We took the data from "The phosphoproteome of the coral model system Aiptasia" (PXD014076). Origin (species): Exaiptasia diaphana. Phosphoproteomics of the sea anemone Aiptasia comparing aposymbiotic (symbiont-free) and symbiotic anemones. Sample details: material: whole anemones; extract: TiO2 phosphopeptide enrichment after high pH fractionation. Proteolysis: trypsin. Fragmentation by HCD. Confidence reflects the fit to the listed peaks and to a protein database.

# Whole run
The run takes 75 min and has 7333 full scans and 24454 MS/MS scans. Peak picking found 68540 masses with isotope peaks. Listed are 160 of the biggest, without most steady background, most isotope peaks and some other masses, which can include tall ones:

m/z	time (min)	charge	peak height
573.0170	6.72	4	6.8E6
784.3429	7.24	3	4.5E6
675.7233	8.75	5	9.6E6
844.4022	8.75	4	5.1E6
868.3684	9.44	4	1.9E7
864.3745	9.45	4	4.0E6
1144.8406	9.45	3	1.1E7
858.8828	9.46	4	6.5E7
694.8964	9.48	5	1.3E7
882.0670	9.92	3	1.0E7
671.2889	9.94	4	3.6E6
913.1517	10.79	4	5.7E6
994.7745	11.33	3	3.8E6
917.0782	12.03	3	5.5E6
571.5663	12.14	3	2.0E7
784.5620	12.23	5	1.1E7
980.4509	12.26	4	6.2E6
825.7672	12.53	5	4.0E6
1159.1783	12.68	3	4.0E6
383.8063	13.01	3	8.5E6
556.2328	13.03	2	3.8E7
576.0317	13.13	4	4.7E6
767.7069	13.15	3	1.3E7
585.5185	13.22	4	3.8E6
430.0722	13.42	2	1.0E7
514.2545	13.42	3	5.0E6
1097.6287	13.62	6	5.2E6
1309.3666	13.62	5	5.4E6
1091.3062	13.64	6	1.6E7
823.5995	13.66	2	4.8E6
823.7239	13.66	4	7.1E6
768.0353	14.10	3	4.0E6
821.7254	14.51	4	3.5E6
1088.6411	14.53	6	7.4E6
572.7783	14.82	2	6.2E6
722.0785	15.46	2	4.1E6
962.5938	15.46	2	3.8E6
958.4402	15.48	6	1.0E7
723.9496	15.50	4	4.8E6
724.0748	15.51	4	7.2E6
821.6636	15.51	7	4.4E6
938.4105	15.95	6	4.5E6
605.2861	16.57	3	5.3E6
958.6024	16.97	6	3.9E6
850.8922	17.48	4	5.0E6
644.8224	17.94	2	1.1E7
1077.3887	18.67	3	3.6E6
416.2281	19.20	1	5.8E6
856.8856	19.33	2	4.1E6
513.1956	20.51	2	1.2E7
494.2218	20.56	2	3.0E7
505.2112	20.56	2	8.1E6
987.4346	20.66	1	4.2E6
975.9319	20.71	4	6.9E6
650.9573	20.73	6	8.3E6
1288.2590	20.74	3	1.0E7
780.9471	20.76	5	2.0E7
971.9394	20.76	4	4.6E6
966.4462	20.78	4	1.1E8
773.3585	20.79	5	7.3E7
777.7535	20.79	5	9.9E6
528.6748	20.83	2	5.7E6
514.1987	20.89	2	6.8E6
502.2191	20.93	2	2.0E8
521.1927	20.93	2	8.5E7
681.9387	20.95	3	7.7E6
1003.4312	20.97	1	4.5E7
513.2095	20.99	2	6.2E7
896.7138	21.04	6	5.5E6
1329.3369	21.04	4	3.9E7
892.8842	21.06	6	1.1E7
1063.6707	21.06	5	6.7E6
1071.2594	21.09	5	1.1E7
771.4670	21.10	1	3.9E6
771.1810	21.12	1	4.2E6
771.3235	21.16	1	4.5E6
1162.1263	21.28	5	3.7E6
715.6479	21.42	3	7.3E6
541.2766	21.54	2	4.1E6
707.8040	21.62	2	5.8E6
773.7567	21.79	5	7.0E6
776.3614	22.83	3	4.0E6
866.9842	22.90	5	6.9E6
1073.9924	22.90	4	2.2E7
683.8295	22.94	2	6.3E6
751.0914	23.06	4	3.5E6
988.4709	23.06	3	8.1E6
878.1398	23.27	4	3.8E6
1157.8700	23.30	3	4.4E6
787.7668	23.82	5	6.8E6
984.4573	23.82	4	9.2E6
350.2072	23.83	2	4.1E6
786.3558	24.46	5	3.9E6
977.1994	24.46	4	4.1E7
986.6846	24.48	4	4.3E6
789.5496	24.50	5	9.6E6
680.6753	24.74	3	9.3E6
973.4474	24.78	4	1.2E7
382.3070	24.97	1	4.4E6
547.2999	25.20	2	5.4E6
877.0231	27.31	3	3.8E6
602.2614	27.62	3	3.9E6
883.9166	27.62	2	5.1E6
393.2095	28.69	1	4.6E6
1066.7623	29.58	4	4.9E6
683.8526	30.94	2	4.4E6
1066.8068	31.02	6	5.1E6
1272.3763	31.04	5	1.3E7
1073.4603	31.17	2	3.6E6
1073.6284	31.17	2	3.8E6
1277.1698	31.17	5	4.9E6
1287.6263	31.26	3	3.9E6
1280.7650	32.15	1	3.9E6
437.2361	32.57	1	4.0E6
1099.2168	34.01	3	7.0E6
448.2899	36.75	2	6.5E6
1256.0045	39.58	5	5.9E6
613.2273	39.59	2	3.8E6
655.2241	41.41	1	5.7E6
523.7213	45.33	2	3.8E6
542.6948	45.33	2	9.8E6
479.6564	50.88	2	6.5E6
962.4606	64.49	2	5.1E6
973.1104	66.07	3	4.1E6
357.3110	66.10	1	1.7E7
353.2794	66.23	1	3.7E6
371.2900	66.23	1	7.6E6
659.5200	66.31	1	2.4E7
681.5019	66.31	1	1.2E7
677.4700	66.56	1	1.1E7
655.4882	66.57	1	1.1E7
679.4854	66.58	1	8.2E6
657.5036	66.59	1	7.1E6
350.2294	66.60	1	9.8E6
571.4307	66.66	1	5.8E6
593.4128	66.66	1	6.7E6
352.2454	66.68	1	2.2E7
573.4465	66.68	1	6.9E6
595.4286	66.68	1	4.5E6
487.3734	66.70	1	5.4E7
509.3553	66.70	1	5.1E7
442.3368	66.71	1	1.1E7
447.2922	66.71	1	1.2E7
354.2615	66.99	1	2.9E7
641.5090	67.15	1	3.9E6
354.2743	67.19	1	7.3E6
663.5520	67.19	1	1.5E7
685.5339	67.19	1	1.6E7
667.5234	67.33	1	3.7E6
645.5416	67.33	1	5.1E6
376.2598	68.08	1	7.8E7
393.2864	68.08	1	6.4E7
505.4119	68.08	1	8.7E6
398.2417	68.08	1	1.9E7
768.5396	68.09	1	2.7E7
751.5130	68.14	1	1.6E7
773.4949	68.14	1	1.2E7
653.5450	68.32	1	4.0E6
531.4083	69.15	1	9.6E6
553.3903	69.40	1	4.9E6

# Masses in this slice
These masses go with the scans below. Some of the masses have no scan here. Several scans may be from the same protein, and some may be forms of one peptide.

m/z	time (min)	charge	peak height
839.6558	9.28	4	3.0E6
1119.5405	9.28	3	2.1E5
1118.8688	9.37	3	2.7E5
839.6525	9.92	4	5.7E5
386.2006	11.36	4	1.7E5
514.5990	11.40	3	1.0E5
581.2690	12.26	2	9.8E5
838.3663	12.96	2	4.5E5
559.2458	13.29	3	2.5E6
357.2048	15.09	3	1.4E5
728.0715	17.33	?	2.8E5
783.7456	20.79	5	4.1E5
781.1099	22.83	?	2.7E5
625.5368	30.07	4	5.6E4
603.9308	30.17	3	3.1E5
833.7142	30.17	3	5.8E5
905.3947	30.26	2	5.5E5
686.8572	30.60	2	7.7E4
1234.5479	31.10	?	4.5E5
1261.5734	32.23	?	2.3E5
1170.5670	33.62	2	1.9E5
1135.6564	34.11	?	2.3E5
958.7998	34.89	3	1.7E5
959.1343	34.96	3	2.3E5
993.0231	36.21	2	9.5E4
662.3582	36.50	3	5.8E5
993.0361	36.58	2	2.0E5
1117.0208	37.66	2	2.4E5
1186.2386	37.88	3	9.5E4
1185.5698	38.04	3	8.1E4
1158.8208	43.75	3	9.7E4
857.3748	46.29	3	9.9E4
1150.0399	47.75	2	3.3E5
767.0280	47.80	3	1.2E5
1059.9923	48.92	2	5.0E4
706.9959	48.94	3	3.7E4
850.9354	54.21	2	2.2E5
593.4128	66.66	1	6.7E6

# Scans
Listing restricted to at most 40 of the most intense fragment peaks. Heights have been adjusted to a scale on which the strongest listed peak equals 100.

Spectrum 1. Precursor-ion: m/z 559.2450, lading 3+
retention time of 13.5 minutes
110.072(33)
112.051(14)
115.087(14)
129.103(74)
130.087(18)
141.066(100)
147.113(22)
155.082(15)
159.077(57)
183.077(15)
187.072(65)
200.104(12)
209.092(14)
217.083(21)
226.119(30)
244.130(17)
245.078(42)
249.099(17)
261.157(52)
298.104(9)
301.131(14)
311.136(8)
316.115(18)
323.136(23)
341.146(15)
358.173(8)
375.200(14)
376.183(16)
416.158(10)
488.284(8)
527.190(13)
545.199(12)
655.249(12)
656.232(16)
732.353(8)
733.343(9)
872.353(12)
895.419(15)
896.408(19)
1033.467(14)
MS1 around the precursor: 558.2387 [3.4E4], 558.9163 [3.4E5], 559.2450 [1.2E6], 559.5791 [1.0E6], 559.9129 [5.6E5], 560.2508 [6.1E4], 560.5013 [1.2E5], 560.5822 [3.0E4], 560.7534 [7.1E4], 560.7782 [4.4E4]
Peptide call: ADEAQQ(deam)HYDEINNK
Estimated probability: 0.35
Competing matches: ADEAQ(deam)QHYDEINNK (confidence 0.30); ADEAQQHYDEIN(deam)NK (confidence 0.05)
Fragment matches (top candidate):
imm. H	110.072
y_1-H2O	129.103
y_1-NH3	130.087
y_1	147.113
a_2	159.077
b_2	187.072
y_2-NH3	244.130
y_2	261.157
b_3-H2O	298.104
b_3	316.115
y_3-NH3	358.173
y_3	375.200
int HYD	416.158
y_4	488.284
int Q(deam)HYD	545.199
y_6	732.353
y_7	895.419

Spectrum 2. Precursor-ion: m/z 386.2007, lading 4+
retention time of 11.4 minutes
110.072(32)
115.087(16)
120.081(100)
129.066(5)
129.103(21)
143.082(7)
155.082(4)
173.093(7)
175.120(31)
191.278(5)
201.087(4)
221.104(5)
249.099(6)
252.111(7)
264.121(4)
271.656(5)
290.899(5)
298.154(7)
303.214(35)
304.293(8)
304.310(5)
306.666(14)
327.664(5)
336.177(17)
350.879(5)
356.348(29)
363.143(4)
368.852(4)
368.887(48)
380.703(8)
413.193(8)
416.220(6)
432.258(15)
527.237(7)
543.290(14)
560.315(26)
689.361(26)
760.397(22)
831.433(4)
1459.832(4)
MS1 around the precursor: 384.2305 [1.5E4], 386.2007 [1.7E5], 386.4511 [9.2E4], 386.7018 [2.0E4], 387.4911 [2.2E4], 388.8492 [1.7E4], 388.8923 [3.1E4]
Peptide call: FQHNLAAAEQEKR
Estimated probability: 0.99
Competing matches: nothing close
Fragment matches:
imm. H	110.072
int AA-CO	115.087
imm. F	120.081
int AA	143.082
int AE-CO	173.093
y_1	175.120
int AE	201.087
int HN	252.111
b_4^2	264.121
y_4-H2O^2	271.656
y_2	303.214
y_5-H2O^2	336.177
y_6^2	380.703
b_3	413.193
y_7^2	416.220
y_3	432.258
b_4	527.237
y_4-NH3	543.290
y_4	560.315
y_5	689.361
y_6	760.397
y_7	831.433

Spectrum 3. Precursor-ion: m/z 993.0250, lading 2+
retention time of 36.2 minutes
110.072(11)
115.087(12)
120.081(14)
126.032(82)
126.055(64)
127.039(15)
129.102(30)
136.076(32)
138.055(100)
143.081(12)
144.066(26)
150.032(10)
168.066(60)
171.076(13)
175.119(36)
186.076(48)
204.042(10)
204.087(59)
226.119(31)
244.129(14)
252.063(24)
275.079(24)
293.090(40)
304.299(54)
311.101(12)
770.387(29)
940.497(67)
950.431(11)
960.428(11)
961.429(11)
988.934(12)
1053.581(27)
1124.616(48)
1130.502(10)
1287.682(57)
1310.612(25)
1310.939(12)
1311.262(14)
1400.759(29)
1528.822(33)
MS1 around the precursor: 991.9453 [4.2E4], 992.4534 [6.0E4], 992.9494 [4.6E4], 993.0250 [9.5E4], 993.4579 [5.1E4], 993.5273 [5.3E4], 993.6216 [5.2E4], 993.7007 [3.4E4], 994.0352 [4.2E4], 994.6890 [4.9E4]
Peptide call: DKNVQIYAIGLGPNVNNR
Estimated probability: 0.85
Competing matches: nothing close
Fragment matches:
imm. Y	136.076
y_1	175.119
b_2-H2O	226.119
b_2	244.129
y_7	770.387
y_9	940.497
y_10	1053.581
y_11	1124.616
y_12	1287.682
y_13	1400.759
y_14	1528.822

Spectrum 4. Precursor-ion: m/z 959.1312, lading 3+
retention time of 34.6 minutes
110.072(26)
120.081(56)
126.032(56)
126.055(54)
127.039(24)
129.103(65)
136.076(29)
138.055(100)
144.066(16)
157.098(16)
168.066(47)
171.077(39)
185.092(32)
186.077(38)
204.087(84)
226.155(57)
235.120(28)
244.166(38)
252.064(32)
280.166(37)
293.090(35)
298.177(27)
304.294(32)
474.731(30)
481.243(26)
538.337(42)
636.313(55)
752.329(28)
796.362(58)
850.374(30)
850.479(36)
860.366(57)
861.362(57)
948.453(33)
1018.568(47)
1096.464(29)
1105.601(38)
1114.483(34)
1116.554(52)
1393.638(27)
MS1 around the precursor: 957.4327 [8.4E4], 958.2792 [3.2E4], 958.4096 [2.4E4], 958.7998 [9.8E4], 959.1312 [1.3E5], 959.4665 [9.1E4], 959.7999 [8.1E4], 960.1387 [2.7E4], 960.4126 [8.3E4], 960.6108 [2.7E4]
Peptide call: YTPHQSPTDSPISFISPAPSQPKS(ph)PK isolated at M+1
Estimated probability: 0.90
Competing matches: nothing close
Fragment matches:
imm. H	110.072
imm. F	120.081
y_1-H2O	129.103
imm. Y	136.076
y_3-H3PO4^2	157.098
y_2-H2O	226.155
y_2	244.166
int SPI-H2O	280.166
int SPI	298.177
y_8^2	474.731
int PAPSQ	481.243
y_5-H3PO4	538.337
y_5	636.313
y_8-H3PO4	850.479
y_8	948.453
y_10-H3PO4	1018.568
b_10-H2O	1096.464
y_11-H3PO4	1105.601
b_10	1114.483
y_10	1116.554
b_13-H2O	1393.638

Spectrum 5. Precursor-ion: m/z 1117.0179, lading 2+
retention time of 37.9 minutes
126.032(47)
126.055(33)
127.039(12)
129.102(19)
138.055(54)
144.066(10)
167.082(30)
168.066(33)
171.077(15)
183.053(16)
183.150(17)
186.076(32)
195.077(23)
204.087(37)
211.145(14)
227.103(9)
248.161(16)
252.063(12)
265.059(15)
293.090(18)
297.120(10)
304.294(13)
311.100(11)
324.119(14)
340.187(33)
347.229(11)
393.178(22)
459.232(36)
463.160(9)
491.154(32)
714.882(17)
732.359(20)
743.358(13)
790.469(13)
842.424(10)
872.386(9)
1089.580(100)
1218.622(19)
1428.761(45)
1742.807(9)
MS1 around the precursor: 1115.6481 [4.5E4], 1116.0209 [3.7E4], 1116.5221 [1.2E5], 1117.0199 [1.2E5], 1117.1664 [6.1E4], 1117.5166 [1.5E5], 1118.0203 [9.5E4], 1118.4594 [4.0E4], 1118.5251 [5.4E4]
Peptide call: EANPS(ph)PEPLEPSDTQTLVTK
Estimated probability: 0.90
Competing matches: nothing close
Fragment matches:
y_1-H2O	129.102
y_2	248.161
b_3-H2O	297.120
int EPL	340.187
y_3	347.229
int PS(ph)PE	491.154
y_13^2	714.882
y_7	790.469
y_10	1089.580
y_11	1218.622
y_13	1428.761

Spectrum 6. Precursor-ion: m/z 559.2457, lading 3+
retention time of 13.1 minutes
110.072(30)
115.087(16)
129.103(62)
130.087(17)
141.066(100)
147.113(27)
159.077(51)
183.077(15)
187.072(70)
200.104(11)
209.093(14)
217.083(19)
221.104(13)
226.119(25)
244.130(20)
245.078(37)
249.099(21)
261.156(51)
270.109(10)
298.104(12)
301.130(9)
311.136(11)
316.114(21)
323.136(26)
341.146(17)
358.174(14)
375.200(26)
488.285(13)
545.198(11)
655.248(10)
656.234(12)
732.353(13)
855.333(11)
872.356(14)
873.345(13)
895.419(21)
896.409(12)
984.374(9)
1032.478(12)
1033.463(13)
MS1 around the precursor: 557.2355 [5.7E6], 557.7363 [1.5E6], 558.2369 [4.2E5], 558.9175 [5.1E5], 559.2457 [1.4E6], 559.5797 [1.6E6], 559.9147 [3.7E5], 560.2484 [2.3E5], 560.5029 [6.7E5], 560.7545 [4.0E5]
Peptide call: ADEAQ(deam)QHYDEINNK
Estimated probability: 0.45
Competing matches: ADEAQQ(deam)HYDEINNK (confidence 0.40); ADEAQQHYDEINNK isolated at M+1 (confidence 0.10)
Fragment matches (top candidate):
imm. H	110.072
y_1-H2O	129.103
y_1-NH3	130.087
y_1	147.113
a_2	159.077
b_2	187.072
int DE-CO	217.083
y_2-NH3	244.130
int DE	245.078
y_2	261.156
b_3-H2O	298.104
int HY	301.130
b_3	316.114
y_3-NH3	358.174
y_3	375.200
y_4	488.285
int HYDE	545.198
y_6	732.353
y_7	895.419
y_8	1032.478

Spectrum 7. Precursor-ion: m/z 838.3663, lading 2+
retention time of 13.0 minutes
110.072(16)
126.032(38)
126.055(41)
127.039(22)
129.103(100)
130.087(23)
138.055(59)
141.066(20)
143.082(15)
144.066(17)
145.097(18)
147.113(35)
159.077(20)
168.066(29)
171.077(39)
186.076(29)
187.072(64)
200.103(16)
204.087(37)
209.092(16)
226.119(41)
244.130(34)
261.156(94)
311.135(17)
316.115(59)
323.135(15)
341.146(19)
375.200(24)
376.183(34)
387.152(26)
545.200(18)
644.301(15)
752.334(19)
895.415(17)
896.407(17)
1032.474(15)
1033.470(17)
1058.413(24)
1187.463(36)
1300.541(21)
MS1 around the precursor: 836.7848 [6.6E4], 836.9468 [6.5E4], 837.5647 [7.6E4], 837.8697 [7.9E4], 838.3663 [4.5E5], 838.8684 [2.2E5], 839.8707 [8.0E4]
Peptide call: ADEAQQHYDEIN(deam)NK
Estimated probability: 0.70
Competing matches: ADEAQQHYDEINNK isolated at M+1 (confidence 0.25)
Fragment matches (top candidate):
imm. H	110.072
y_1-H2O	129.103
y_1-NH3	130.087
y_1	147.113
a_2	159.077
b_2	187.072
int AQ	200.103
y_2-NH3	244.130
y_2	261.156
b_3	316.115
y_3	376.183
b_4	387.152
int HYDE	545.200
y_7	896.407
y_8	1033.470
b_9	1058.413
b_10	1187.463
b_11	1300.541

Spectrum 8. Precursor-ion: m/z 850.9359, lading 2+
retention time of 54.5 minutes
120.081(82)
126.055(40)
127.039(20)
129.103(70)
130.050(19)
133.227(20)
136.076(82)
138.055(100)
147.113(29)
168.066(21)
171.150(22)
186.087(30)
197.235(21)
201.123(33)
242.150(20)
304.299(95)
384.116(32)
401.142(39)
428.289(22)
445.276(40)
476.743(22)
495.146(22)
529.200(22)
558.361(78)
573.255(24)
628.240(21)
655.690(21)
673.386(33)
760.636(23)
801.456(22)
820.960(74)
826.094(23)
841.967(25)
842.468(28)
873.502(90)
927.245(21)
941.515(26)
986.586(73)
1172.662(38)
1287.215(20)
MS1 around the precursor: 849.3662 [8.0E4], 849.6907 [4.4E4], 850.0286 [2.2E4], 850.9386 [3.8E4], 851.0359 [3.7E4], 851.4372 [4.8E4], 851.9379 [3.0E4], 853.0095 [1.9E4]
Peptide call: N(deam)GNNQWLTVDLGQIK
Estimated probability: 0.75
Competing matches: NGNN(deam)QWLTVDLGQIK (confidence 0.10); NGN(deam)NQWLTVDLGQIK (confidence 0.05)
Fragment matches (top candidate):
y_1-H2O	129.103
y_1	147.113
b_4-NH3	384.116
b_4	401.142
y_4	445.276
b_5	529.200
y_5	558.361
y_6	673.386
y_8	873.502
y_9	986.586
y_10	1172.662

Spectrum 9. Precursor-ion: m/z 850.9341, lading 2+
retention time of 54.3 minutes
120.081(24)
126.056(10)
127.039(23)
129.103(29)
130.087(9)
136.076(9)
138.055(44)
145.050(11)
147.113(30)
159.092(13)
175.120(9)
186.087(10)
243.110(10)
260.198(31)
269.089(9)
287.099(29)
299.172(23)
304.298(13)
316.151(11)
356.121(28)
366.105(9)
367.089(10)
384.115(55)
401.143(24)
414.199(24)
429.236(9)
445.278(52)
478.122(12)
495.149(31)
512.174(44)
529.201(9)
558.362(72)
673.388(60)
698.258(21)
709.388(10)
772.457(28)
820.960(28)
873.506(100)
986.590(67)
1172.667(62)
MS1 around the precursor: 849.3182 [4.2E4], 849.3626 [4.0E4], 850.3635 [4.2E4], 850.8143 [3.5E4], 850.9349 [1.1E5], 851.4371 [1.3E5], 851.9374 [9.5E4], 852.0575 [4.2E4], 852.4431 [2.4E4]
Peptide call: N(deam)GNNQWLTVDLGQIK
Estimated probability: 0.85
Competing matches: NGN(deam)NQWLTVDLGQIK (confidence 0.10)
Fragment matches (top candidate):
y_1-H2O	129.103
y_1-NH3	130.087
y_1	147.113
imm. W	159.092
int GQ	186.087
int NQ	243.110
y_2	260.198
b_3-H2O	269.089
b_3	287.099
int LGQ	299.172
int TVD	316.151
b_4-NH3	384.115
b_4	401.143
int DLGQ	414.199
int LTVD	429.236
y_4	445.278
b_5-NH3	512.174
b_5	529.201
y_5	558.362
y_6	673.388
b_6-NH3	698.258
y_7	772.457
y_8	873.506
y_9	986.590
y_10	1172.667

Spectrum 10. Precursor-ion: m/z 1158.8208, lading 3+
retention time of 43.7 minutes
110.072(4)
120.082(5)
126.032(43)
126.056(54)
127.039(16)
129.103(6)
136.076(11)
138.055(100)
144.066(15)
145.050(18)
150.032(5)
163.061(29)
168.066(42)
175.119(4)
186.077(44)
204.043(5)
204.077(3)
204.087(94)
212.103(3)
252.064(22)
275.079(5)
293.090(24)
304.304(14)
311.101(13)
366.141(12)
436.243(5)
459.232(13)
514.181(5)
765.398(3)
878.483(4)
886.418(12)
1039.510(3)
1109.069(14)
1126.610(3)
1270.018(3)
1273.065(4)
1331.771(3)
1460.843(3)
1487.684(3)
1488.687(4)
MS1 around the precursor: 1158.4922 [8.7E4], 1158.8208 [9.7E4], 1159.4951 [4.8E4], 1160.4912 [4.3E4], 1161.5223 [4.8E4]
Peptide call: unidentified

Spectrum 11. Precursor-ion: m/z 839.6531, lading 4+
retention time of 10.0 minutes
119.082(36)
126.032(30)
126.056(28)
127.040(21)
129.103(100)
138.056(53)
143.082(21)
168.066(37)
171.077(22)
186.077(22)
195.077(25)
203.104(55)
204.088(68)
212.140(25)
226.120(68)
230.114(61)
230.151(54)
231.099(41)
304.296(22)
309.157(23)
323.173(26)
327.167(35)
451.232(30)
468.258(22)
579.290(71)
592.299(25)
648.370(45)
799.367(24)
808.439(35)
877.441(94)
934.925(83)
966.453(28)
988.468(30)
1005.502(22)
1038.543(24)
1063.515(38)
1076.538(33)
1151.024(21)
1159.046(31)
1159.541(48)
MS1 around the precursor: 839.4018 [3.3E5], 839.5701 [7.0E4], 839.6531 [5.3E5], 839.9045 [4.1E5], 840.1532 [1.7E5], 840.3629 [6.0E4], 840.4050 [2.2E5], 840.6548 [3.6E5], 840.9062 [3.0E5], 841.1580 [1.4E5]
Peptide call: TQTKPPQ(deam)QQPQTVQSQEDNNAQGGDSTANKK isolated at M+1
Estimated probability: 0.10
Competing matches: TQTKPPQQQ(deam)PQTVQSQEDNNAQGGDSTANKK isolated at M+1 (confidence 0.10); TQTKPPQQ(deam)QPQTVQSQEDNNAQGGDSTANKK isolated at M+1 (confidence 0.10); TQ(deam)TKPPQQQPQTVQSQEDNNAQGGDSTANKK isolated at M+1 (confidence 0.10)
Fragment matches (top candidate):
y_1-H2O	129.103
b_2	230.114
int PQT-H2O	309.157
int PQT	327.167
y_6	648.370
y_9	877.441
y_10-NH3	988.468
y_10	1005.502
y_11	1076.538
y_22^2	1159.046
y_22^2+i	1159.541

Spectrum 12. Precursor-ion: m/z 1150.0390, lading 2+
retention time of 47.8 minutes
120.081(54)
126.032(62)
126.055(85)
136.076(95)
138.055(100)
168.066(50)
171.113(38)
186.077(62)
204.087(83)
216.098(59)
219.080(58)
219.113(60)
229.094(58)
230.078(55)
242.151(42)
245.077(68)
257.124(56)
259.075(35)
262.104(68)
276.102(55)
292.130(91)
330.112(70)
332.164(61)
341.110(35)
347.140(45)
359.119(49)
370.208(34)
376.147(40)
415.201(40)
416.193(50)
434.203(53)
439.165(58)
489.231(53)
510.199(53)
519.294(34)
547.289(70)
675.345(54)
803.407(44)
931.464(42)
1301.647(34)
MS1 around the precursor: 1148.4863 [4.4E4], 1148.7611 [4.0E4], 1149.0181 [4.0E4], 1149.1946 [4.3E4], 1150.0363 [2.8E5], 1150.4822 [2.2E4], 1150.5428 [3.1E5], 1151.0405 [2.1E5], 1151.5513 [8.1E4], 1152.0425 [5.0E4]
Peptide call: FASQLQQQGVDVYQM(ox)AIGGNE
Estimated probability: 0.99
Competing matches: nothing close
Fragment matches:
imm. F	120.081
imm. Y	136.076
b_2	219.113
int GGN	229.094
int AIG	242.151
y_2-NH3	245.077
y_2	262.104
int M(ox)AI	332.164
int QM(ox)A	347.140
y_4-NH3	359.119
int QLQ	370.208
y_4	376.147
b_4-H2O	416.193
b_4	434.203
int YQM(ox)	439.165
y_5	489.231
int YQM(ox)A	510.199
a_5	519.294
b_5	547.289
b_6	675.345
b_7	803.407
b_8	931.464
b_12	1301.647

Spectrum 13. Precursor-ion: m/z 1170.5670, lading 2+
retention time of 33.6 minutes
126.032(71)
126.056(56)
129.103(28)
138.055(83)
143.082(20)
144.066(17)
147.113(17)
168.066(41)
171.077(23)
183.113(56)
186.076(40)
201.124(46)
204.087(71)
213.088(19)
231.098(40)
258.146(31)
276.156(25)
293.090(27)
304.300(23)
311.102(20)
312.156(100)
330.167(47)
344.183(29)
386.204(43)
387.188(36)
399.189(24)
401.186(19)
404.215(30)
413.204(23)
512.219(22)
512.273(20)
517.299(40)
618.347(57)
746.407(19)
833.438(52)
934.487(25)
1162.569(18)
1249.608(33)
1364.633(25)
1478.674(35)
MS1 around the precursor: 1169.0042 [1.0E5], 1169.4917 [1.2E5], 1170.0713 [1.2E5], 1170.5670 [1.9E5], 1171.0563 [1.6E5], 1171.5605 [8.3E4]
Peptide call: VTELSMSLNDSNNTSQTLQEK isolated at M+1
Estimated probability: 0.99
Competing matches: nothing close
Fragment matches:
y_1-H2O	129.103
y_1	147.113
b_2-H2O	183.113
b_2	201.124
int TE-H2O	213.088
int TE	231.098
y_2-H2O	258.146
y_2	276.156
b_3-H2O	312.156
b_3	330.167
int TEL	344.183
y_3-H2O	386.204
y_3-NH3	387.188
y_3	404.215
b_5-H2O	512.273
y_4	517.299
y_5	618.347
y_6	746.407
y_7	833.438
y_8	934.487
y_10	1162.569
y_11	1249.608
y_12	1364.633
y_13	1478.674

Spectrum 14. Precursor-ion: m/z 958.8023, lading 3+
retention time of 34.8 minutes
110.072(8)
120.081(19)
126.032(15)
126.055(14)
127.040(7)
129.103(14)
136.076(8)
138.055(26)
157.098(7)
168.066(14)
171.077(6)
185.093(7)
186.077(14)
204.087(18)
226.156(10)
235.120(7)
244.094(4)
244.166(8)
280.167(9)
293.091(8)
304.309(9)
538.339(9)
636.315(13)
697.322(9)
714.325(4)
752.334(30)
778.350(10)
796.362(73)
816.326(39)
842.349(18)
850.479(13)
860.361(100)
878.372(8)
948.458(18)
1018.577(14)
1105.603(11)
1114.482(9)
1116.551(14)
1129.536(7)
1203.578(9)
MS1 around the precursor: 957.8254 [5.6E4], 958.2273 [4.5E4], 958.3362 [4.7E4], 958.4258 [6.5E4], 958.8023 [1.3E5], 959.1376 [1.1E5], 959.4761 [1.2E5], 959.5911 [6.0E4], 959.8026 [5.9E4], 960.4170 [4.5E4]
Peptide call: YTPHQSPTDSPISFISPAPSQPKS(ph)PK
Estimated probability: 0.90
Competing matches: nothing close
Fragment matches:
imm. H	110.072
imm. F	120.081
y_1-H2O	129.103
imm. Y	136.076
y_3-H3PO4^2	157.098
y_2-H2O	226.156
y_2	244.166
y_5-H3PO4	538.339
y_5	636.315
b_13-H2O^2	697.322
b_6	714.325
y_8-H3PO4	850.479
y_8	948.458
y_10-H3PO4	1018.577
y_11-H3PO4	1105.603
b_10	1114.482
y_10	1116.551
y_11	1203.578

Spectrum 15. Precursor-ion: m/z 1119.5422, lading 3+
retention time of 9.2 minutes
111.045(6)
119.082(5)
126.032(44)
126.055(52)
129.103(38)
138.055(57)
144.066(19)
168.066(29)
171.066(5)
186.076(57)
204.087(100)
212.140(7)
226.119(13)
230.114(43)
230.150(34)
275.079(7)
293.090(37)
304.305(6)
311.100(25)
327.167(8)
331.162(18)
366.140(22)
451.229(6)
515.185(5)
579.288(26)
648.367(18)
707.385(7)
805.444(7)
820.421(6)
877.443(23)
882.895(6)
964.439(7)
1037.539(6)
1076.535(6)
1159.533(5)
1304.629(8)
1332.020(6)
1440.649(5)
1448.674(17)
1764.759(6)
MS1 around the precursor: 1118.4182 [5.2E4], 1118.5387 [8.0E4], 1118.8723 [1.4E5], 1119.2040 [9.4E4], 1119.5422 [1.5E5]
Peptide call: TQTKPPQQQPQTVQSQ(deam)EDNNAQGGDSTANKK isolated at M+2
Estimated probability: 0.35
Competing matches: TQTKPPQQQPQTVQSQEDNN(deam)AQGGDSTANKK isolated at M+2 (confidence 0.25); TQTKPPQQQPQTVQSQEDN(deam)NAQGGDSTANKK isolated at M+2 (confidence 0.20)
Fragment matches (top candidate):
y_1-H2O	129.103
b_2	230.114
int PQT	327.167
b_3	331.162
int PPQQ	451.229
int PPQQQ	579.288
y_6	648.367
y_8	820.421
y_9	877.443
y_17^2	882.895
b_9	1037.539
y_11	1076.535
y_22^2	1159.533
y_13	1304.629
y_27^2	1448.674
y_17	1764.759

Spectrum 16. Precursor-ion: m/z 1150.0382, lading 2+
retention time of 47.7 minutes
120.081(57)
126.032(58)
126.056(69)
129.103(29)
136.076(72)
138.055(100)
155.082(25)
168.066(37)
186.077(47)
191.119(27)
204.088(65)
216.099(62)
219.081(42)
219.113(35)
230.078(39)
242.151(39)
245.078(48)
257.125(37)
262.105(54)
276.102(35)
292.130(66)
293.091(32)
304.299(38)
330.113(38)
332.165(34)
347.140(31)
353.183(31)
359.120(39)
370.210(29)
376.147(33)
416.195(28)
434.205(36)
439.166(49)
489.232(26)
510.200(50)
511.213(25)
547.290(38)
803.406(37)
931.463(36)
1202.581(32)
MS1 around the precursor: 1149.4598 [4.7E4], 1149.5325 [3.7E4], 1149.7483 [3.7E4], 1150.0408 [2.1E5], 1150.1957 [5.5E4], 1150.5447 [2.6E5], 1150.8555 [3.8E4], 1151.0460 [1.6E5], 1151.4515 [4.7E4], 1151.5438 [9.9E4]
The same precursor as scan 12 and at about the same time. The peaks in common include scan 12's b_2, b_4, b_5, b_7, b_8, y_2, y_4 and y_5.
Peptide call: FASQLQQQGVDVYQM(ox)AIGGNE
Estimated probability: 0.90
Competing matches: nothing close
Fragment matches:
imm. F	120.081
imm. Y	136.076
a_2	191.119
b_2	219.113
int AIG	242.151
y_2-NH3	245.078
y_2	262.105
int M(ox)AI	332.165
int QM(ox)A	347.140
y_4-NH3	359.120
int QLQ	370.210
y_4	376.147
b_4-H2O	416.195
b_4	434.205
int YQM(ox)	439.166
y_5	489.232
int YQM(ox)A	510.200
b_5	547.290
b_7	803.406
b_8	931.463
b_11	1202.581

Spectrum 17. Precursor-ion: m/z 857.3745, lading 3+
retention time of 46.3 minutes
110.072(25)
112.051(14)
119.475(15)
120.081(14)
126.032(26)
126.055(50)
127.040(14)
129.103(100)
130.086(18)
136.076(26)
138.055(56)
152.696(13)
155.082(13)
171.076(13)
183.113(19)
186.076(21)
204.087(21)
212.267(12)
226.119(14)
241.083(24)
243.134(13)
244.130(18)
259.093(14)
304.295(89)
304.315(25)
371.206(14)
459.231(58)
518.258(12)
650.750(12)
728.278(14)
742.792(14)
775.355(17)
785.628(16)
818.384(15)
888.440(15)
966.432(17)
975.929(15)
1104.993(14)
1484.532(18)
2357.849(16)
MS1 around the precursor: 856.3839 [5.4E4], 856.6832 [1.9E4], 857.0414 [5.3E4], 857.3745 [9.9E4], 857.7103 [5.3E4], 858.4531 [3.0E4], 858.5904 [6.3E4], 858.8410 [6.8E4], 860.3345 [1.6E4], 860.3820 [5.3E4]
Peptide call: unassigned

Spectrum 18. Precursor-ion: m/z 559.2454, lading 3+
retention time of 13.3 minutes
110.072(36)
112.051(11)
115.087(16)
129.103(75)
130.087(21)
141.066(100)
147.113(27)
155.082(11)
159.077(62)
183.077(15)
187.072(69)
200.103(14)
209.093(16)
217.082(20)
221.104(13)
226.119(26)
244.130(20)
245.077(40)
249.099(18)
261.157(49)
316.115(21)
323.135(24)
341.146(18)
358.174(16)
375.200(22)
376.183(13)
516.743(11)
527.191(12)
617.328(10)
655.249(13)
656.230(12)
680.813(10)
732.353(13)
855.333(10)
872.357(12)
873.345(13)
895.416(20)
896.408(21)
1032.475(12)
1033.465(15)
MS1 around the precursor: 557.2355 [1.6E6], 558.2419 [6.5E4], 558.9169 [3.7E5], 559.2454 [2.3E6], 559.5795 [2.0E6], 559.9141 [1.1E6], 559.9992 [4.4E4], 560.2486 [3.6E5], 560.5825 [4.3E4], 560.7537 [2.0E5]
Peptide call: ADEAQ(deam)QHYDEINNK
Estimated probability: 0.50
Competing matches: ADEAQQ(deam)HYDEINNK (confidence 0.45)
Fragment matches (top candidate):
imm. H	110.072
y_1-H2O	129.103
y_1-NH3	130.087
y_1	147.113
a_2	159.077
b_2	187.072
int DE-CO	217.082
y_2-NH3	244.130
int DE	245.077
y_2	261.157
b_3	316.115
y_3-NH3	358.174
y_3	375.200
y_8^2	516.743
y_5	617.328
y_11^2	680.813
y_6	732.353
y_7	895.416
y_8	1032.475

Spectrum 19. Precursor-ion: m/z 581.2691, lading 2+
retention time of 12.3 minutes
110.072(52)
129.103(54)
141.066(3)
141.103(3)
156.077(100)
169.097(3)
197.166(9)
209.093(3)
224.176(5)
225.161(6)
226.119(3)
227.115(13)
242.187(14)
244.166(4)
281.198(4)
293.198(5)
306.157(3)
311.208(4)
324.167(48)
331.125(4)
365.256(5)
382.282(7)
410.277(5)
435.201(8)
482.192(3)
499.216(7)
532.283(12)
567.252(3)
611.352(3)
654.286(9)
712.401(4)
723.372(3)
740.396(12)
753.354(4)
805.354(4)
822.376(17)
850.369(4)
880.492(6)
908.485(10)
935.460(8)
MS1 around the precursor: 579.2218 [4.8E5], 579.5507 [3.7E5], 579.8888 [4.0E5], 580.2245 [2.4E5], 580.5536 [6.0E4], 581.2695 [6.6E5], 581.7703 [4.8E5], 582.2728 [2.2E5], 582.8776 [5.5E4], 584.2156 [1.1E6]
Peptide call: KIS(ph)VSNEPAH
Estimated probability: 0.99
Competing matches: nothing close
Fragment matches:
imm. H	110.072
int PA-CO	141.103
y_1	156.077
int PA	169.097
b_2-H2O	224.176
b_2-NH3	225.161
y_2	227.115
b_2	242.187
y_3-H2O	306.157
b_3-H3PO4	311.208
y_3	324.167
int SNE	331.125
b_4-H3PO4	410.277
y_4-H2O	435.201
prec-H3PO4^2	532.283
y_5	567.252
b_6-H3PO4	611.352
y_6	654.286
b_7-H3PO4	740.396
y_7	753.354
y_8-H3PO4	822.376
b_9-H3PO4	908.485
y_9-H3PO4	935.460

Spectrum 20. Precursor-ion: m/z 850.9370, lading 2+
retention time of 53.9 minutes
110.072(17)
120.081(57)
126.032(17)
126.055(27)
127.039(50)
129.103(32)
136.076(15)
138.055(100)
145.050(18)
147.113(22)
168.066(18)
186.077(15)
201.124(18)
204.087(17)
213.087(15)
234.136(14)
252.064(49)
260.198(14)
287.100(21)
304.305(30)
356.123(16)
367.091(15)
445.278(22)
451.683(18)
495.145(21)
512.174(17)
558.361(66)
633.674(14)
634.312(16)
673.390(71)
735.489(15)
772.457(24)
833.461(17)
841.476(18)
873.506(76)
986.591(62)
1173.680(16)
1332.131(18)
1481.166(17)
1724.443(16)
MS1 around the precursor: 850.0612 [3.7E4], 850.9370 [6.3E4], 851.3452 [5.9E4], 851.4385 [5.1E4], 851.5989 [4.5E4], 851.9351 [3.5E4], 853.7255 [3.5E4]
Same precursor as scan 9 and at about the same time. The peaks in common include scan 9's y_1, y_2, y_4, y_5, y_6, y_7, y_8 and y_9.
Peptide call: N(deam)GNNQWLTVDLGQIK
Estimated probability: 0.70
Competing matches: NGN(deam)NQWLTVDLGQIK (confidence 0.15)
Fragment matches (top candidate):
y_1-H2O	129.103
y_1	147.113
y_2	260.198
b_3	287.100
y_4	445.278
b_5-NH3	512.174
y_5	558.361
y_6	673.390
y_7	772.457
y_8	873.506
y_9	986.591

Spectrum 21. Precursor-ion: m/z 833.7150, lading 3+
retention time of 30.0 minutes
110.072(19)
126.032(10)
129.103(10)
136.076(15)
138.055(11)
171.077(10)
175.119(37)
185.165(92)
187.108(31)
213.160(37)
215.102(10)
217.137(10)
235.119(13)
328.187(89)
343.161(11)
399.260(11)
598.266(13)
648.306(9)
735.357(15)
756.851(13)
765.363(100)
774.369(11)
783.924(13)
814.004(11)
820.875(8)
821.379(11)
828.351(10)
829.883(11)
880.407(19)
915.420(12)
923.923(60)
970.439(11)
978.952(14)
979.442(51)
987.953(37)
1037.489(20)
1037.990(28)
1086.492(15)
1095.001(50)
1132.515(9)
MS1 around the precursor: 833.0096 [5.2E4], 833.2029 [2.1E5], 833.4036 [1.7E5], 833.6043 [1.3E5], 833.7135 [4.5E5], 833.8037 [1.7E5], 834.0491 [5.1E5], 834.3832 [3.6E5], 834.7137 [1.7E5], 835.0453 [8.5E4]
Peptide call: VIDVQSTEPHS(ph)LERTEYMER
Estimated probability: 0.95
Competing matches: nothing close
Fragment matches:
imm. H	110.072
imm. Y	136.076
y_1	175.119
a_2	185.165
int DV-CO	187.108
b_2	213.160
int DV	215.102
int PH	235.119
b_3	328.187
int DVQ	343.161
y_4	598.266
y_10-H3PO4^2	648.306
y_12-H3PO4^2	765.363
y_6	828.351
y_13-H3PO4^2	829.883
y_14-H3PO4^2	880.407
y_15-H3PO4^2	923.923
y_16-H3PO4^2	987.953
y_17-H3PO4^2	1037.489
y_17-H3PO4^2+i	1037.990
y_18-H3PO4^2	1095.001

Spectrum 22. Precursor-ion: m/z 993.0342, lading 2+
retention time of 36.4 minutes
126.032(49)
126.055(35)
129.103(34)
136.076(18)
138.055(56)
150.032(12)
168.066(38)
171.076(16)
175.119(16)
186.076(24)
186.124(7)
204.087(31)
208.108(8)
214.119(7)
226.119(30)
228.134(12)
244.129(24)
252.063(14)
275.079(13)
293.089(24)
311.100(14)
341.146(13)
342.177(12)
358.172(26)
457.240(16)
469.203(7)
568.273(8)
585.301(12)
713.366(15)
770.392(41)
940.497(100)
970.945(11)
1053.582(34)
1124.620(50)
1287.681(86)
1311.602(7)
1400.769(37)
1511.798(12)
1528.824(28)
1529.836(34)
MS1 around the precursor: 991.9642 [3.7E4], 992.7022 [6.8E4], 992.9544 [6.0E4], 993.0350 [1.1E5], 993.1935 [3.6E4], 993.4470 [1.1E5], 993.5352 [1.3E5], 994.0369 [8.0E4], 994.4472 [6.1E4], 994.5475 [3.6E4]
Same precursor as scan 3 and at about the same time. The peaks in common include scan 3's y_1, y_7, y_9, y_10, y_11, y_12, y_13 and y_14.
Peptide call: DKNVQIYAIGLGPNVNNR
Estimated probability: 0.99
Competing matches: nothing close
Fragment matches:
imm. Y	136.076
y_1	175.119
int NV-CO	186.124
int NV	214.119
b_2-H2O	226.119
int VQ	228.134
b_2	244.129
b_3-NH3	341.146
int NVQ	342.177
b_3	358.172
b_4	457.240
b_5-NH3	568.273
b_5	585.301
y_6	713.366
y_7	770.392
y_9	940.497
y_10	1053.582
y_11	1124.620
y_12	1287.681
y_13	1400.769
y_14-NH3	1511.798
y_14	1528.824
y_14+i	1529.836

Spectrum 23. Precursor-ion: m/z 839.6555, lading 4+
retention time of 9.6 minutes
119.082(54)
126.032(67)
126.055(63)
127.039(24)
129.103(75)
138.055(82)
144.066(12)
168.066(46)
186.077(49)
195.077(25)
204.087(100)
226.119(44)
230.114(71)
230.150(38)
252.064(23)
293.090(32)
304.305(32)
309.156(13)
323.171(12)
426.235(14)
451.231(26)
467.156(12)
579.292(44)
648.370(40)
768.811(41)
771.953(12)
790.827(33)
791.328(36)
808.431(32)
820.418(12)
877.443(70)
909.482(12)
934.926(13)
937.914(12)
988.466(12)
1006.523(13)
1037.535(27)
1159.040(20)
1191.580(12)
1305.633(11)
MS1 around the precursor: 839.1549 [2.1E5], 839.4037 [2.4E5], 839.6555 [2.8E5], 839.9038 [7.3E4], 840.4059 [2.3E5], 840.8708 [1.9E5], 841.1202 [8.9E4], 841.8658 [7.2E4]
Peptide call: TQTKPPQQQPQTVQSQEDNNAQGGDSTANKK isolated at M+2
Estimated probability: 0.55
Competing matches: nothing close
Fragment matches:
y_1-H2O	129.103
b_2	230.114
int PPQ	323.171
int PQTV	426.235
int PPQQ	451.231
int PPQQQ	579.292
y_6	648.370
y_8	820.418
y_9	877.443
b_8	909.482
y_18-NH3^2	937.914
y_10-NH3	988.466
b_9	1037.535
y_22^2	1159.040

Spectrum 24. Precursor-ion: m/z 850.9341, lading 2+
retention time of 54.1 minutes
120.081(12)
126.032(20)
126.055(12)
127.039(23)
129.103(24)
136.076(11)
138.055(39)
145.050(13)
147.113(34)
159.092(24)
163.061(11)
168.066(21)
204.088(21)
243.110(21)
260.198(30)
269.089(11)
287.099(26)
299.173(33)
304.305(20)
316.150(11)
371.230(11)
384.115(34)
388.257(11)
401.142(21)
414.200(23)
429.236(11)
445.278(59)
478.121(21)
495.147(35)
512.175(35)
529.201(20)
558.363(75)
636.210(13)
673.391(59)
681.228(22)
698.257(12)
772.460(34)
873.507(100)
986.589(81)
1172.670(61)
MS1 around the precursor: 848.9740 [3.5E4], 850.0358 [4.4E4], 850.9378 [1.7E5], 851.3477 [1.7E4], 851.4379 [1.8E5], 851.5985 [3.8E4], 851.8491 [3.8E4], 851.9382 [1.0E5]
Same precursor as scan 9 and at about the same time. The peaks in common include that scan's y_2, y_4, y_5, y_6, y_7, y_8, y_9 and y_10.
Peptide call: N(deam)GNNQWLTVDLGQIK
Estimated probability: 0.85
Competing matches: NGN(deam)NQWLTVDLGQIK (confidence 0.10)
Fragment matches (top candidate):
y_1-H2O	129.103
y_1	147.113
imm. W	159.092
int NQ	243.110
y_2	260.198
b_3-H2O	269.089
b_3	287.099
int LGQ	299.173
int TVD	316.150
y_3-NH3	371.230
b_4-NH3	384.115
y_3	388.257
b_4	401.142
int DLGQ	414.200
int LTVD	429.236
y_4	445.278
b_5-NH3	512.175
b_5	529.201
y_5	558.363
y_6	673.391
b_6-NH3	698.257
y_7	772.460
y_8	873.507
y_9	986.589
y_10	1172.670

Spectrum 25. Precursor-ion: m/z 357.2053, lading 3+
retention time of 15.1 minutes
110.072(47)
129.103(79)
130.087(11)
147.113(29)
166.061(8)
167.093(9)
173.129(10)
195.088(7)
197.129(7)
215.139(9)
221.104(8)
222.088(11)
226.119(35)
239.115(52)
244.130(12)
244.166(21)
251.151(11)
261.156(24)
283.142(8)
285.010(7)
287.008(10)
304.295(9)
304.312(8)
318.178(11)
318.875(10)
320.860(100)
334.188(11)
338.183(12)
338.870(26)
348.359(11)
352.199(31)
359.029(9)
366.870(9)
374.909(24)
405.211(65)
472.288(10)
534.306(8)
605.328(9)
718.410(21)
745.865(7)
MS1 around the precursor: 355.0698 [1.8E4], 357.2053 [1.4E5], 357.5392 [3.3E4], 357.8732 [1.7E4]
Peptide call: LTHLSLSGNK
Estimated probability: 0.99
Competing matches: nothing close
Fragment matches:
imm. H	110.072
y_1-H2O	129.103
y_1-NH3	130.087
y_1	147.113
b_2-H2O	197.129
b_2	215.139
y_2-NH3	244.130
y_2	261.156
y_3	318.178
b_3-H2O	334.188
int HLS	338.183
b_3	352.199
y_4	405.211
b_5-H2O	534.306
y_6	605.328
y_7	718.410

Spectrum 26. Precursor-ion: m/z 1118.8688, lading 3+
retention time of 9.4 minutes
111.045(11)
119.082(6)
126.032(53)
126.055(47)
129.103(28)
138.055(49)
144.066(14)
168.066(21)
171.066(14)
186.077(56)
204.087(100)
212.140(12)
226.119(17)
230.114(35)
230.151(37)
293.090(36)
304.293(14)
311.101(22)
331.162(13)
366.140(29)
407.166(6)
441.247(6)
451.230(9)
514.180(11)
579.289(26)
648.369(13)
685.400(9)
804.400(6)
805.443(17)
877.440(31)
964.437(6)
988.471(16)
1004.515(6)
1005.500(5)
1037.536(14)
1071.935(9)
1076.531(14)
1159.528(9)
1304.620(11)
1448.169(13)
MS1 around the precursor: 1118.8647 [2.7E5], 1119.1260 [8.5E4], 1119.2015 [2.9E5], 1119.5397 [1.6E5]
Peptide call: TQTKPPQQQPQTVQSQEDNNAQGGDSTANKK isolated at M+1
Estimated probability: 0.40
Competing matches: TQTKPPQQQPQ(deam)TVQSQEDNNAQGGDSTANKK (confidence 0.15); TQTKPPQQQPQTVQ(deam)SQEDNNAQGGDSTANKK (confidence 0.15); TQTKPPQQQPQTVQSQ(deam)EDNNAQGGDSTANKK (confidence 0.15)
Fragment matches (top candidate):
y_1-H2O	129.103
b_2	230.114
b_3	331.162
b_4-H2O	441.247
y_6	648.369
y_9	877.440
y_10-NH3	988.471
y_10	1005.500
b_9	1037.536
y_11	1076.531
y_13	1304.620
y_27^2	1448.169

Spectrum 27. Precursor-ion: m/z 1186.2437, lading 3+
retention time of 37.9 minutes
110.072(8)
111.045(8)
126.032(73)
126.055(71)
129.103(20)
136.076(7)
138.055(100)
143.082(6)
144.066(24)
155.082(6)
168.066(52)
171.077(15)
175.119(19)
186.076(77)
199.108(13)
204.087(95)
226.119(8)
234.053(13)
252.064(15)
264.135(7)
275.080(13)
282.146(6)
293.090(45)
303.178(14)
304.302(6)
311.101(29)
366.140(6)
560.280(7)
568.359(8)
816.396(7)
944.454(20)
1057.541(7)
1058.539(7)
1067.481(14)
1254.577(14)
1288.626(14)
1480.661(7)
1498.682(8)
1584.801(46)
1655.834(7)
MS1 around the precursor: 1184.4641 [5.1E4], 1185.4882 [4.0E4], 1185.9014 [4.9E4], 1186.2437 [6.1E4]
Peptide call: HQNQTSNGSLWGSTPTTTAPSLTEIQQQQEQR isolated at M+3
Estimated probability: 0.90
Competing matches: nothing close
Fragment matches:
imm. H	110.072
y_1	175.119
y_2	303.178
y_4	560.280
y_6	816.396
y_7	944.454
y_8	1057.541
y_8+i	1058.539
b_10	1067.481
b_14-H2O	1480.661
b_14	1498.682
y_13	1584.801
y_14	1655.834

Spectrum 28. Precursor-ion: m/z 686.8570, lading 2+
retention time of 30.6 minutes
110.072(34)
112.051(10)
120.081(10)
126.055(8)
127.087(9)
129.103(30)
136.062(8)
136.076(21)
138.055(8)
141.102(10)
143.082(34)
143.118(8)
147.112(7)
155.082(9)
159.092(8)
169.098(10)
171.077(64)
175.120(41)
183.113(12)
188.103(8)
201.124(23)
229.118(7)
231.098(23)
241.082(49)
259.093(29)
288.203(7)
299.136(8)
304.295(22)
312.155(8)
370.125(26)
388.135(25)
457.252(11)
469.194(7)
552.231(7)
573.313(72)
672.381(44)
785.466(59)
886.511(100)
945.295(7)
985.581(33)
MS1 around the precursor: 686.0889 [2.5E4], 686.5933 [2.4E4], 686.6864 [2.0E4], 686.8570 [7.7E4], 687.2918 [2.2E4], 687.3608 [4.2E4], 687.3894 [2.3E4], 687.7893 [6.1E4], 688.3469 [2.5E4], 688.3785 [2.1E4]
Peptide call: EEEVTLVGNNLR
Estimated probability: 0.99
Competing matches: nothing close
Fragment matches:
y_1	175.120
int VT-H2O	183.113
int VT	201.124
int EV	229.118
a_2	231.098
b_2-H2O	241.082
b_2	259.093
y_2	288.203
b_3-H2O	370.125
b_3	388.135
b_4-H2O	469.194
y_5	573.313
y_6	672.381
y_7	785.466
y_8	886.511
y_9	985.581

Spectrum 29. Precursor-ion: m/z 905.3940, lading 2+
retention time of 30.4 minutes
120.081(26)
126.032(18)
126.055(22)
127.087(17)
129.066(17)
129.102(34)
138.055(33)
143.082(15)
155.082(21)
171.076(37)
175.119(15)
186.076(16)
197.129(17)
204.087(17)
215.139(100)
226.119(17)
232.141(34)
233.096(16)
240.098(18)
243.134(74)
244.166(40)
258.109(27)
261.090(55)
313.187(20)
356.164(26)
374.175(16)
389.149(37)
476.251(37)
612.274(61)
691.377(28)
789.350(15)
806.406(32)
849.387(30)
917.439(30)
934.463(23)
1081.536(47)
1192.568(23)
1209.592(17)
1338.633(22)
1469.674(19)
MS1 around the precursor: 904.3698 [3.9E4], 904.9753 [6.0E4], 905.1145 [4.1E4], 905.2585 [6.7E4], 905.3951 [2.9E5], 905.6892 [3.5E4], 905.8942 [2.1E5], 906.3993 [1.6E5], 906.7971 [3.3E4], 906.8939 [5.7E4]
Peptide call: EIMEQFQDSKYS(ph)PK
Estimated probability: 0.99
Competing matches: nothing close
Fragment matches:
imm. F	120.081
y_1-H2O	129.102
a_2	215.139
int ME-CO	233.096
int EQ-H2O	240.098
b_2	243.134
y_2	244.166
int EQ	258.109
int ME	261.090
y_3-H3PO4	313.187
b_3-H2O	356.164
b_3	374.175
int MEQ	389.149
y_4-H3PO4	476.251
y_6-H3PO4	691.377
y_6	789.350
y_7-H3PO4	806.406
y_8-H3PO4	934.463
y_9-H3PO4	1081.536
y_10-H3PO4	1209.592
y_11-H3PO4	1338.633
y_12-H3PO4	1469.674

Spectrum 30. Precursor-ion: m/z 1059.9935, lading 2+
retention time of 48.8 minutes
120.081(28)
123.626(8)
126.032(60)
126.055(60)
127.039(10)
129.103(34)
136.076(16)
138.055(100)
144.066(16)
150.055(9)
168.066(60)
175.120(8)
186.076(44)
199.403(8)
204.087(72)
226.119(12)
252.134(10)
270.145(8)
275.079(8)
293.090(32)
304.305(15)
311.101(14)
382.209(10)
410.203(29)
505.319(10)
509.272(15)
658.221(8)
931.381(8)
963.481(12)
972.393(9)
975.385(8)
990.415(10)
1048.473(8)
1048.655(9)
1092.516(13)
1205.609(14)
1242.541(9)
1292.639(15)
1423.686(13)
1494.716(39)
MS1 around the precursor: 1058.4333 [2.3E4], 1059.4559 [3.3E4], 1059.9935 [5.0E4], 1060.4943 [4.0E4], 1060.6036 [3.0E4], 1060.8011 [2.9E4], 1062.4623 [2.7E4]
Peptide call: S(ph)VTGTVAMSLEEEAEMVKK
Estimated probability: 0.90
Competing matches: nothing close
Fragment matches:
y_1-H2O	129.103
b_3-H3PO4	270.145
y_4	505.319
y_8	963.481
y_9	1092.516
y_10	1205.609
y_11	1292.639
y_12	1423.686
y_13	1494.716

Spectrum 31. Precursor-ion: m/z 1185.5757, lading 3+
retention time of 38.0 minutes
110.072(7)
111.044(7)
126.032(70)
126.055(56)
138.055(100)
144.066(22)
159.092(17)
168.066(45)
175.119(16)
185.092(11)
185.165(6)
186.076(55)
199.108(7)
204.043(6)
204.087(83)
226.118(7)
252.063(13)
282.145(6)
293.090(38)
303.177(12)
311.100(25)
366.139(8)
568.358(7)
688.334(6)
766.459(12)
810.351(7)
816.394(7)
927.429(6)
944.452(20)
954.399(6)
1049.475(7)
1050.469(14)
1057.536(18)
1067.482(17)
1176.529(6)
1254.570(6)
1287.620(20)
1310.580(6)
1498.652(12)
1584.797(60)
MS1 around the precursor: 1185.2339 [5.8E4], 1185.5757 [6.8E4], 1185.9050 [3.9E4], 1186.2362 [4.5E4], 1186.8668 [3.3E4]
Peptide call: HQNQTSNGSLWGSTPTTTAPSLTEIQQQQEQR isolated at M+1
Estimated probability: 0.90
Competing matches: nothing close
Fragment matches:
imm. H	110.072
imm. W	159.092
y_1	175.119
y_2	303.177
y_5	688.334
b_7	810.351
y_6	816.394
y_7-NH3	927.429
y_7	944.452
b_9	954.399
b_10-H2O	1049.475
b_10-H2O+i	1050.469
y_8	1057.536
b_10	1067.482
y_10	1287.620
b_12	1310.580
b_14	1498.652
y_13	1584.797

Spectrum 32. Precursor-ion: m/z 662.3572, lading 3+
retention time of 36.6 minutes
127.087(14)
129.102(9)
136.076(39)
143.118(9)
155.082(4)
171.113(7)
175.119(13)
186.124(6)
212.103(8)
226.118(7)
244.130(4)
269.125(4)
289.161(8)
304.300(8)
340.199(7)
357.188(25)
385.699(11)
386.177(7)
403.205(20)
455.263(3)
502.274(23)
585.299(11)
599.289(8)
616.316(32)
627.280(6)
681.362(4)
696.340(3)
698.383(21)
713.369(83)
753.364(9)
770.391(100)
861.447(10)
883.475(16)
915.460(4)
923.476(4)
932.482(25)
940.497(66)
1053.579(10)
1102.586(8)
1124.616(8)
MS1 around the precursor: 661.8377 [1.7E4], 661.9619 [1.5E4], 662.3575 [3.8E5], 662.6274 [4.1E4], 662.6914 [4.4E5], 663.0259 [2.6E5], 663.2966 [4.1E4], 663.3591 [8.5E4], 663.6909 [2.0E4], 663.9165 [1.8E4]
The same neutral mass as scan 22, in a different charge state and at about the same time. Recurring here: that scan's b_2, b_5, y_1, y_6, y_7, y_9, y_10 and y_11.
Peptide call: DKNVQIYAIGLGPNVNNR
Estimated probability: 0.98
Competing matches: nothing close
Fragment matches:
int GP-CO	127.087
imm. Y	136.076
int IG-CO	143.118
int GP	155.082
int IG	171.113
y_1	175.119
int PN	212.103
b_2-H2O	226.118
b_2	244.130
int GPN	269.125
y_2	289.161
y_6^2	357.188
y_7^2	385.699
y_3-NH3	386.177
y_3	403.205
int NVQI	455.263
y_4	502.274
b_5	585.299
y_5-NH3	599.289
y_5	616.316
b_6-NH3	681.362
y_6-NH3	696.340
b_6	698.383
y_6	713.369
y_7-NH3	753.364
y_7	770.391
b_7	861.447
y_8	883.475
b_8-NH3	915.460
y_9-NH3	923.476
b_8	932.482
y_9	940.497
y_10	1053.579
b_10	1102.586
y_11	1124.616

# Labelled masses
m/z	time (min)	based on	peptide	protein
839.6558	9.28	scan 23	TQTKPPQQQPQTVQSQEDNNAQGGDSTANKK isolated at M+2 (uncertain)	GYF domain-containing protein (A0A913YUP2), if the peptide is right
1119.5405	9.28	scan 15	TQTKPPQQQPQTVQSQ(deam)EDNNAQGGDSTANKK isolated at M+2 (only a guess)	GYF domain-containing protein (A0A913YUP2), if the peptide is right
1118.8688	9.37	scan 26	TQTKPPQQQPQTVQSQEDNNAQGGDSTANKK isolated at M+1 (only a guess)	GYF domain-containing protein (A0A913YUP2), if the peptide is right
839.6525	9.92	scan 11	TQTKPPQ(deam)QQPQTVQSQEDNNAQGGDSTANKK isolated at M+1 (only a guess)	GYF domain-containing protein (A0A913YUP2), if the peptide is right
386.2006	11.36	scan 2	FQHNLAAAEQEKR	Rootletin-like coiled-coil domain-containing protein (A0A913X998)
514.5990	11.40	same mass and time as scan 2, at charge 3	FQHNLAAAEQEKR	Rootletin-like coiled-coil domain-containing protein (A0A913X998)
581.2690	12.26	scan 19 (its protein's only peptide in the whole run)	KIS(ph)VSNEPAH	HP domain-containing protein (A0A913X6B7) (rests on one peptide)
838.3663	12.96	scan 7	ADEAQQHYDEIN(deam)NK (uncertain)	Tropomyosin (A0A913Y901)
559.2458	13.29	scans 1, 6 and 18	ADEAQ(deam)QHYDEINNK (site uncertain)	Tropomyosin (A0A913Y901)
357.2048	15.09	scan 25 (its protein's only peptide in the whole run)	LTHLSLSGNK	Acidic leucine-rich nuclear phosphoprotein 32 family member A (A0A913Y9R4) (rests on one peptide)
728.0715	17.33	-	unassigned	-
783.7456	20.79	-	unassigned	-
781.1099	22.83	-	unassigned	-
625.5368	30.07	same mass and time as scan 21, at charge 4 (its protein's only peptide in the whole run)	VIDVQSTEPHS(ph)LERTEYMER	Ragulator complex protein LAMTOR1 (A0A913XM20) (rests on one peptide)
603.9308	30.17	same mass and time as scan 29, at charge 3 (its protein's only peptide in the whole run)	EIMEQFQDSKYS(ph)PK	Voltage-dependent calcium channel alpha-1 subunit IQ domain-containing protein (A0A913XWQ6) (rests on one peptide)
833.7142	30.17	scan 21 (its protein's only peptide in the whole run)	VIDVQSTEPHS(ph)LERTEYMER	Ragulator complex protein LAMTOR1 (A0A913XM20) (rests on one peptide)
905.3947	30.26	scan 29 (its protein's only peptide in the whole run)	EIMEQFQDSKYS(ph)PK	Voltage-dependent calcium channel alpha-1 subunit IQ domain-containing protein (A0A913XWQ6) (rests on one peptide)
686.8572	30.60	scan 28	EEEVTLVGNNLR	Tropomyosin (A0A913Y901)
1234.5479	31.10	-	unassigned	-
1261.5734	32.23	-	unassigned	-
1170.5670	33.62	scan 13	VTELSMSLNDSNNTSQTLQEK isolated at M+1	Rootletin-like coiled-coil domain-containing protein (A0A913X998)
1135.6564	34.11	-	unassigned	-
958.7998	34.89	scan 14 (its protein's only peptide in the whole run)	YTPHQSPTDSPISFISPAPSQPKS(ph)PK	ELYS-like domain-containing protein (A0A913XJS0) (rests on one peptide)
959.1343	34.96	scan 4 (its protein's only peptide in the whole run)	YTPHQSPTDSPISFISPAPSQPKS(ph)PK isolated at M+1	ELYS-like domain-containing protein (A0A913XJS0) (rests on one peptide)
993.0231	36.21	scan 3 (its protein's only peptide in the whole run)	DKNVQIYAIGLGPNVNNR	Uncharacterized protein (A0A913YK56) (rests on one peptide)
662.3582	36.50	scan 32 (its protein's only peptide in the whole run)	DKNVQIYAIGLGPNVNNR	Uncharacterized protein (A0A913YK56) (rests on one peptide)
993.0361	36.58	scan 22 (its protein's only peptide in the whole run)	DKNVQIYAIGLGPNVNNR	Uncharacterized protein (A0A913YK56) (rests on one peptide)
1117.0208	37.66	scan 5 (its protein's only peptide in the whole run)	EANPS(ph)PEPLEPSDTQTLVTK	Pre-mRNA-splicing regulator WTAP (A0A913XYA7) (rests on one peptide)
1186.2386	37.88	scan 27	HQNQTSNGSLWGSTPTTTAPSLTEIQQQQEQR isolated at M+3	GYF domain-containing protein (A0A913YUP2)
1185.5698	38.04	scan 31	HQNQTSNGSLWGSTPTTTAPSLTEIQQQQEQR isolated at M+1	GYF domain-containing protein (A0A913YUP2)
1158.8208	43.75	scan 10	unassigned	-
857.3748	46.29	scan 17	unassigned	-
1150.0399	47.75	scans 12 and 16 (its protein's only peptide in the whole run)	FASQLQQQGVDVYQM(ox)AIGGNE	Uncharacterized protein (A0A913YGY0) (rests on one peptide)
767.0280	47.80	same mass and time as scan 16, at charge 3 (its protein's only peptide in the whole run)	FASQLQQQGVDVYQM(ox)AIGGNE	Uncharacterized protein (A0A913YGY0) (rests on one peptide)
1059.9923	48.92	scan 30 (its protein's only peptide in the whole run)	S(ph)VTGTVAMSLEEEAEMVKK	RING-type domain-containing protein (A0A913XMI4) (rests on one peptide)
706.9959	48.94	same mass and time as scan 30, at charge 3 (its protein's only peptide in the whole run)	S(ph)VTGTVAMSLEEEAEMVKK	RING-type domain-containing protein (A0A913XMI4) (rests on one peptide)
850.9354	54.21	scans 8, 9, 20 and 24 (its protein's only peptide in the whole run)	N(deam)GNNQWLTVDLGQIK (site uncertain)	Uncharacterized protein (A0A913YVG3) (rests on one peptide)
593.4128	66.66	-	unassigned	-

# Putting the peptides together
- Scans 2 and 13: 2 peptides of Rootletin-like coiled-coil domain-containing protein (A0A913X998). These scans cover residues 1782-1802 and 1904-1916 of its 2159 residues.
- Scans 6, 7, 18 and 28: 2 peptides of Tropomyosin (A0A913Y901). These scans cover residues 113-126 and 152-163 of its 242 residues. Scan 1 may belong here too.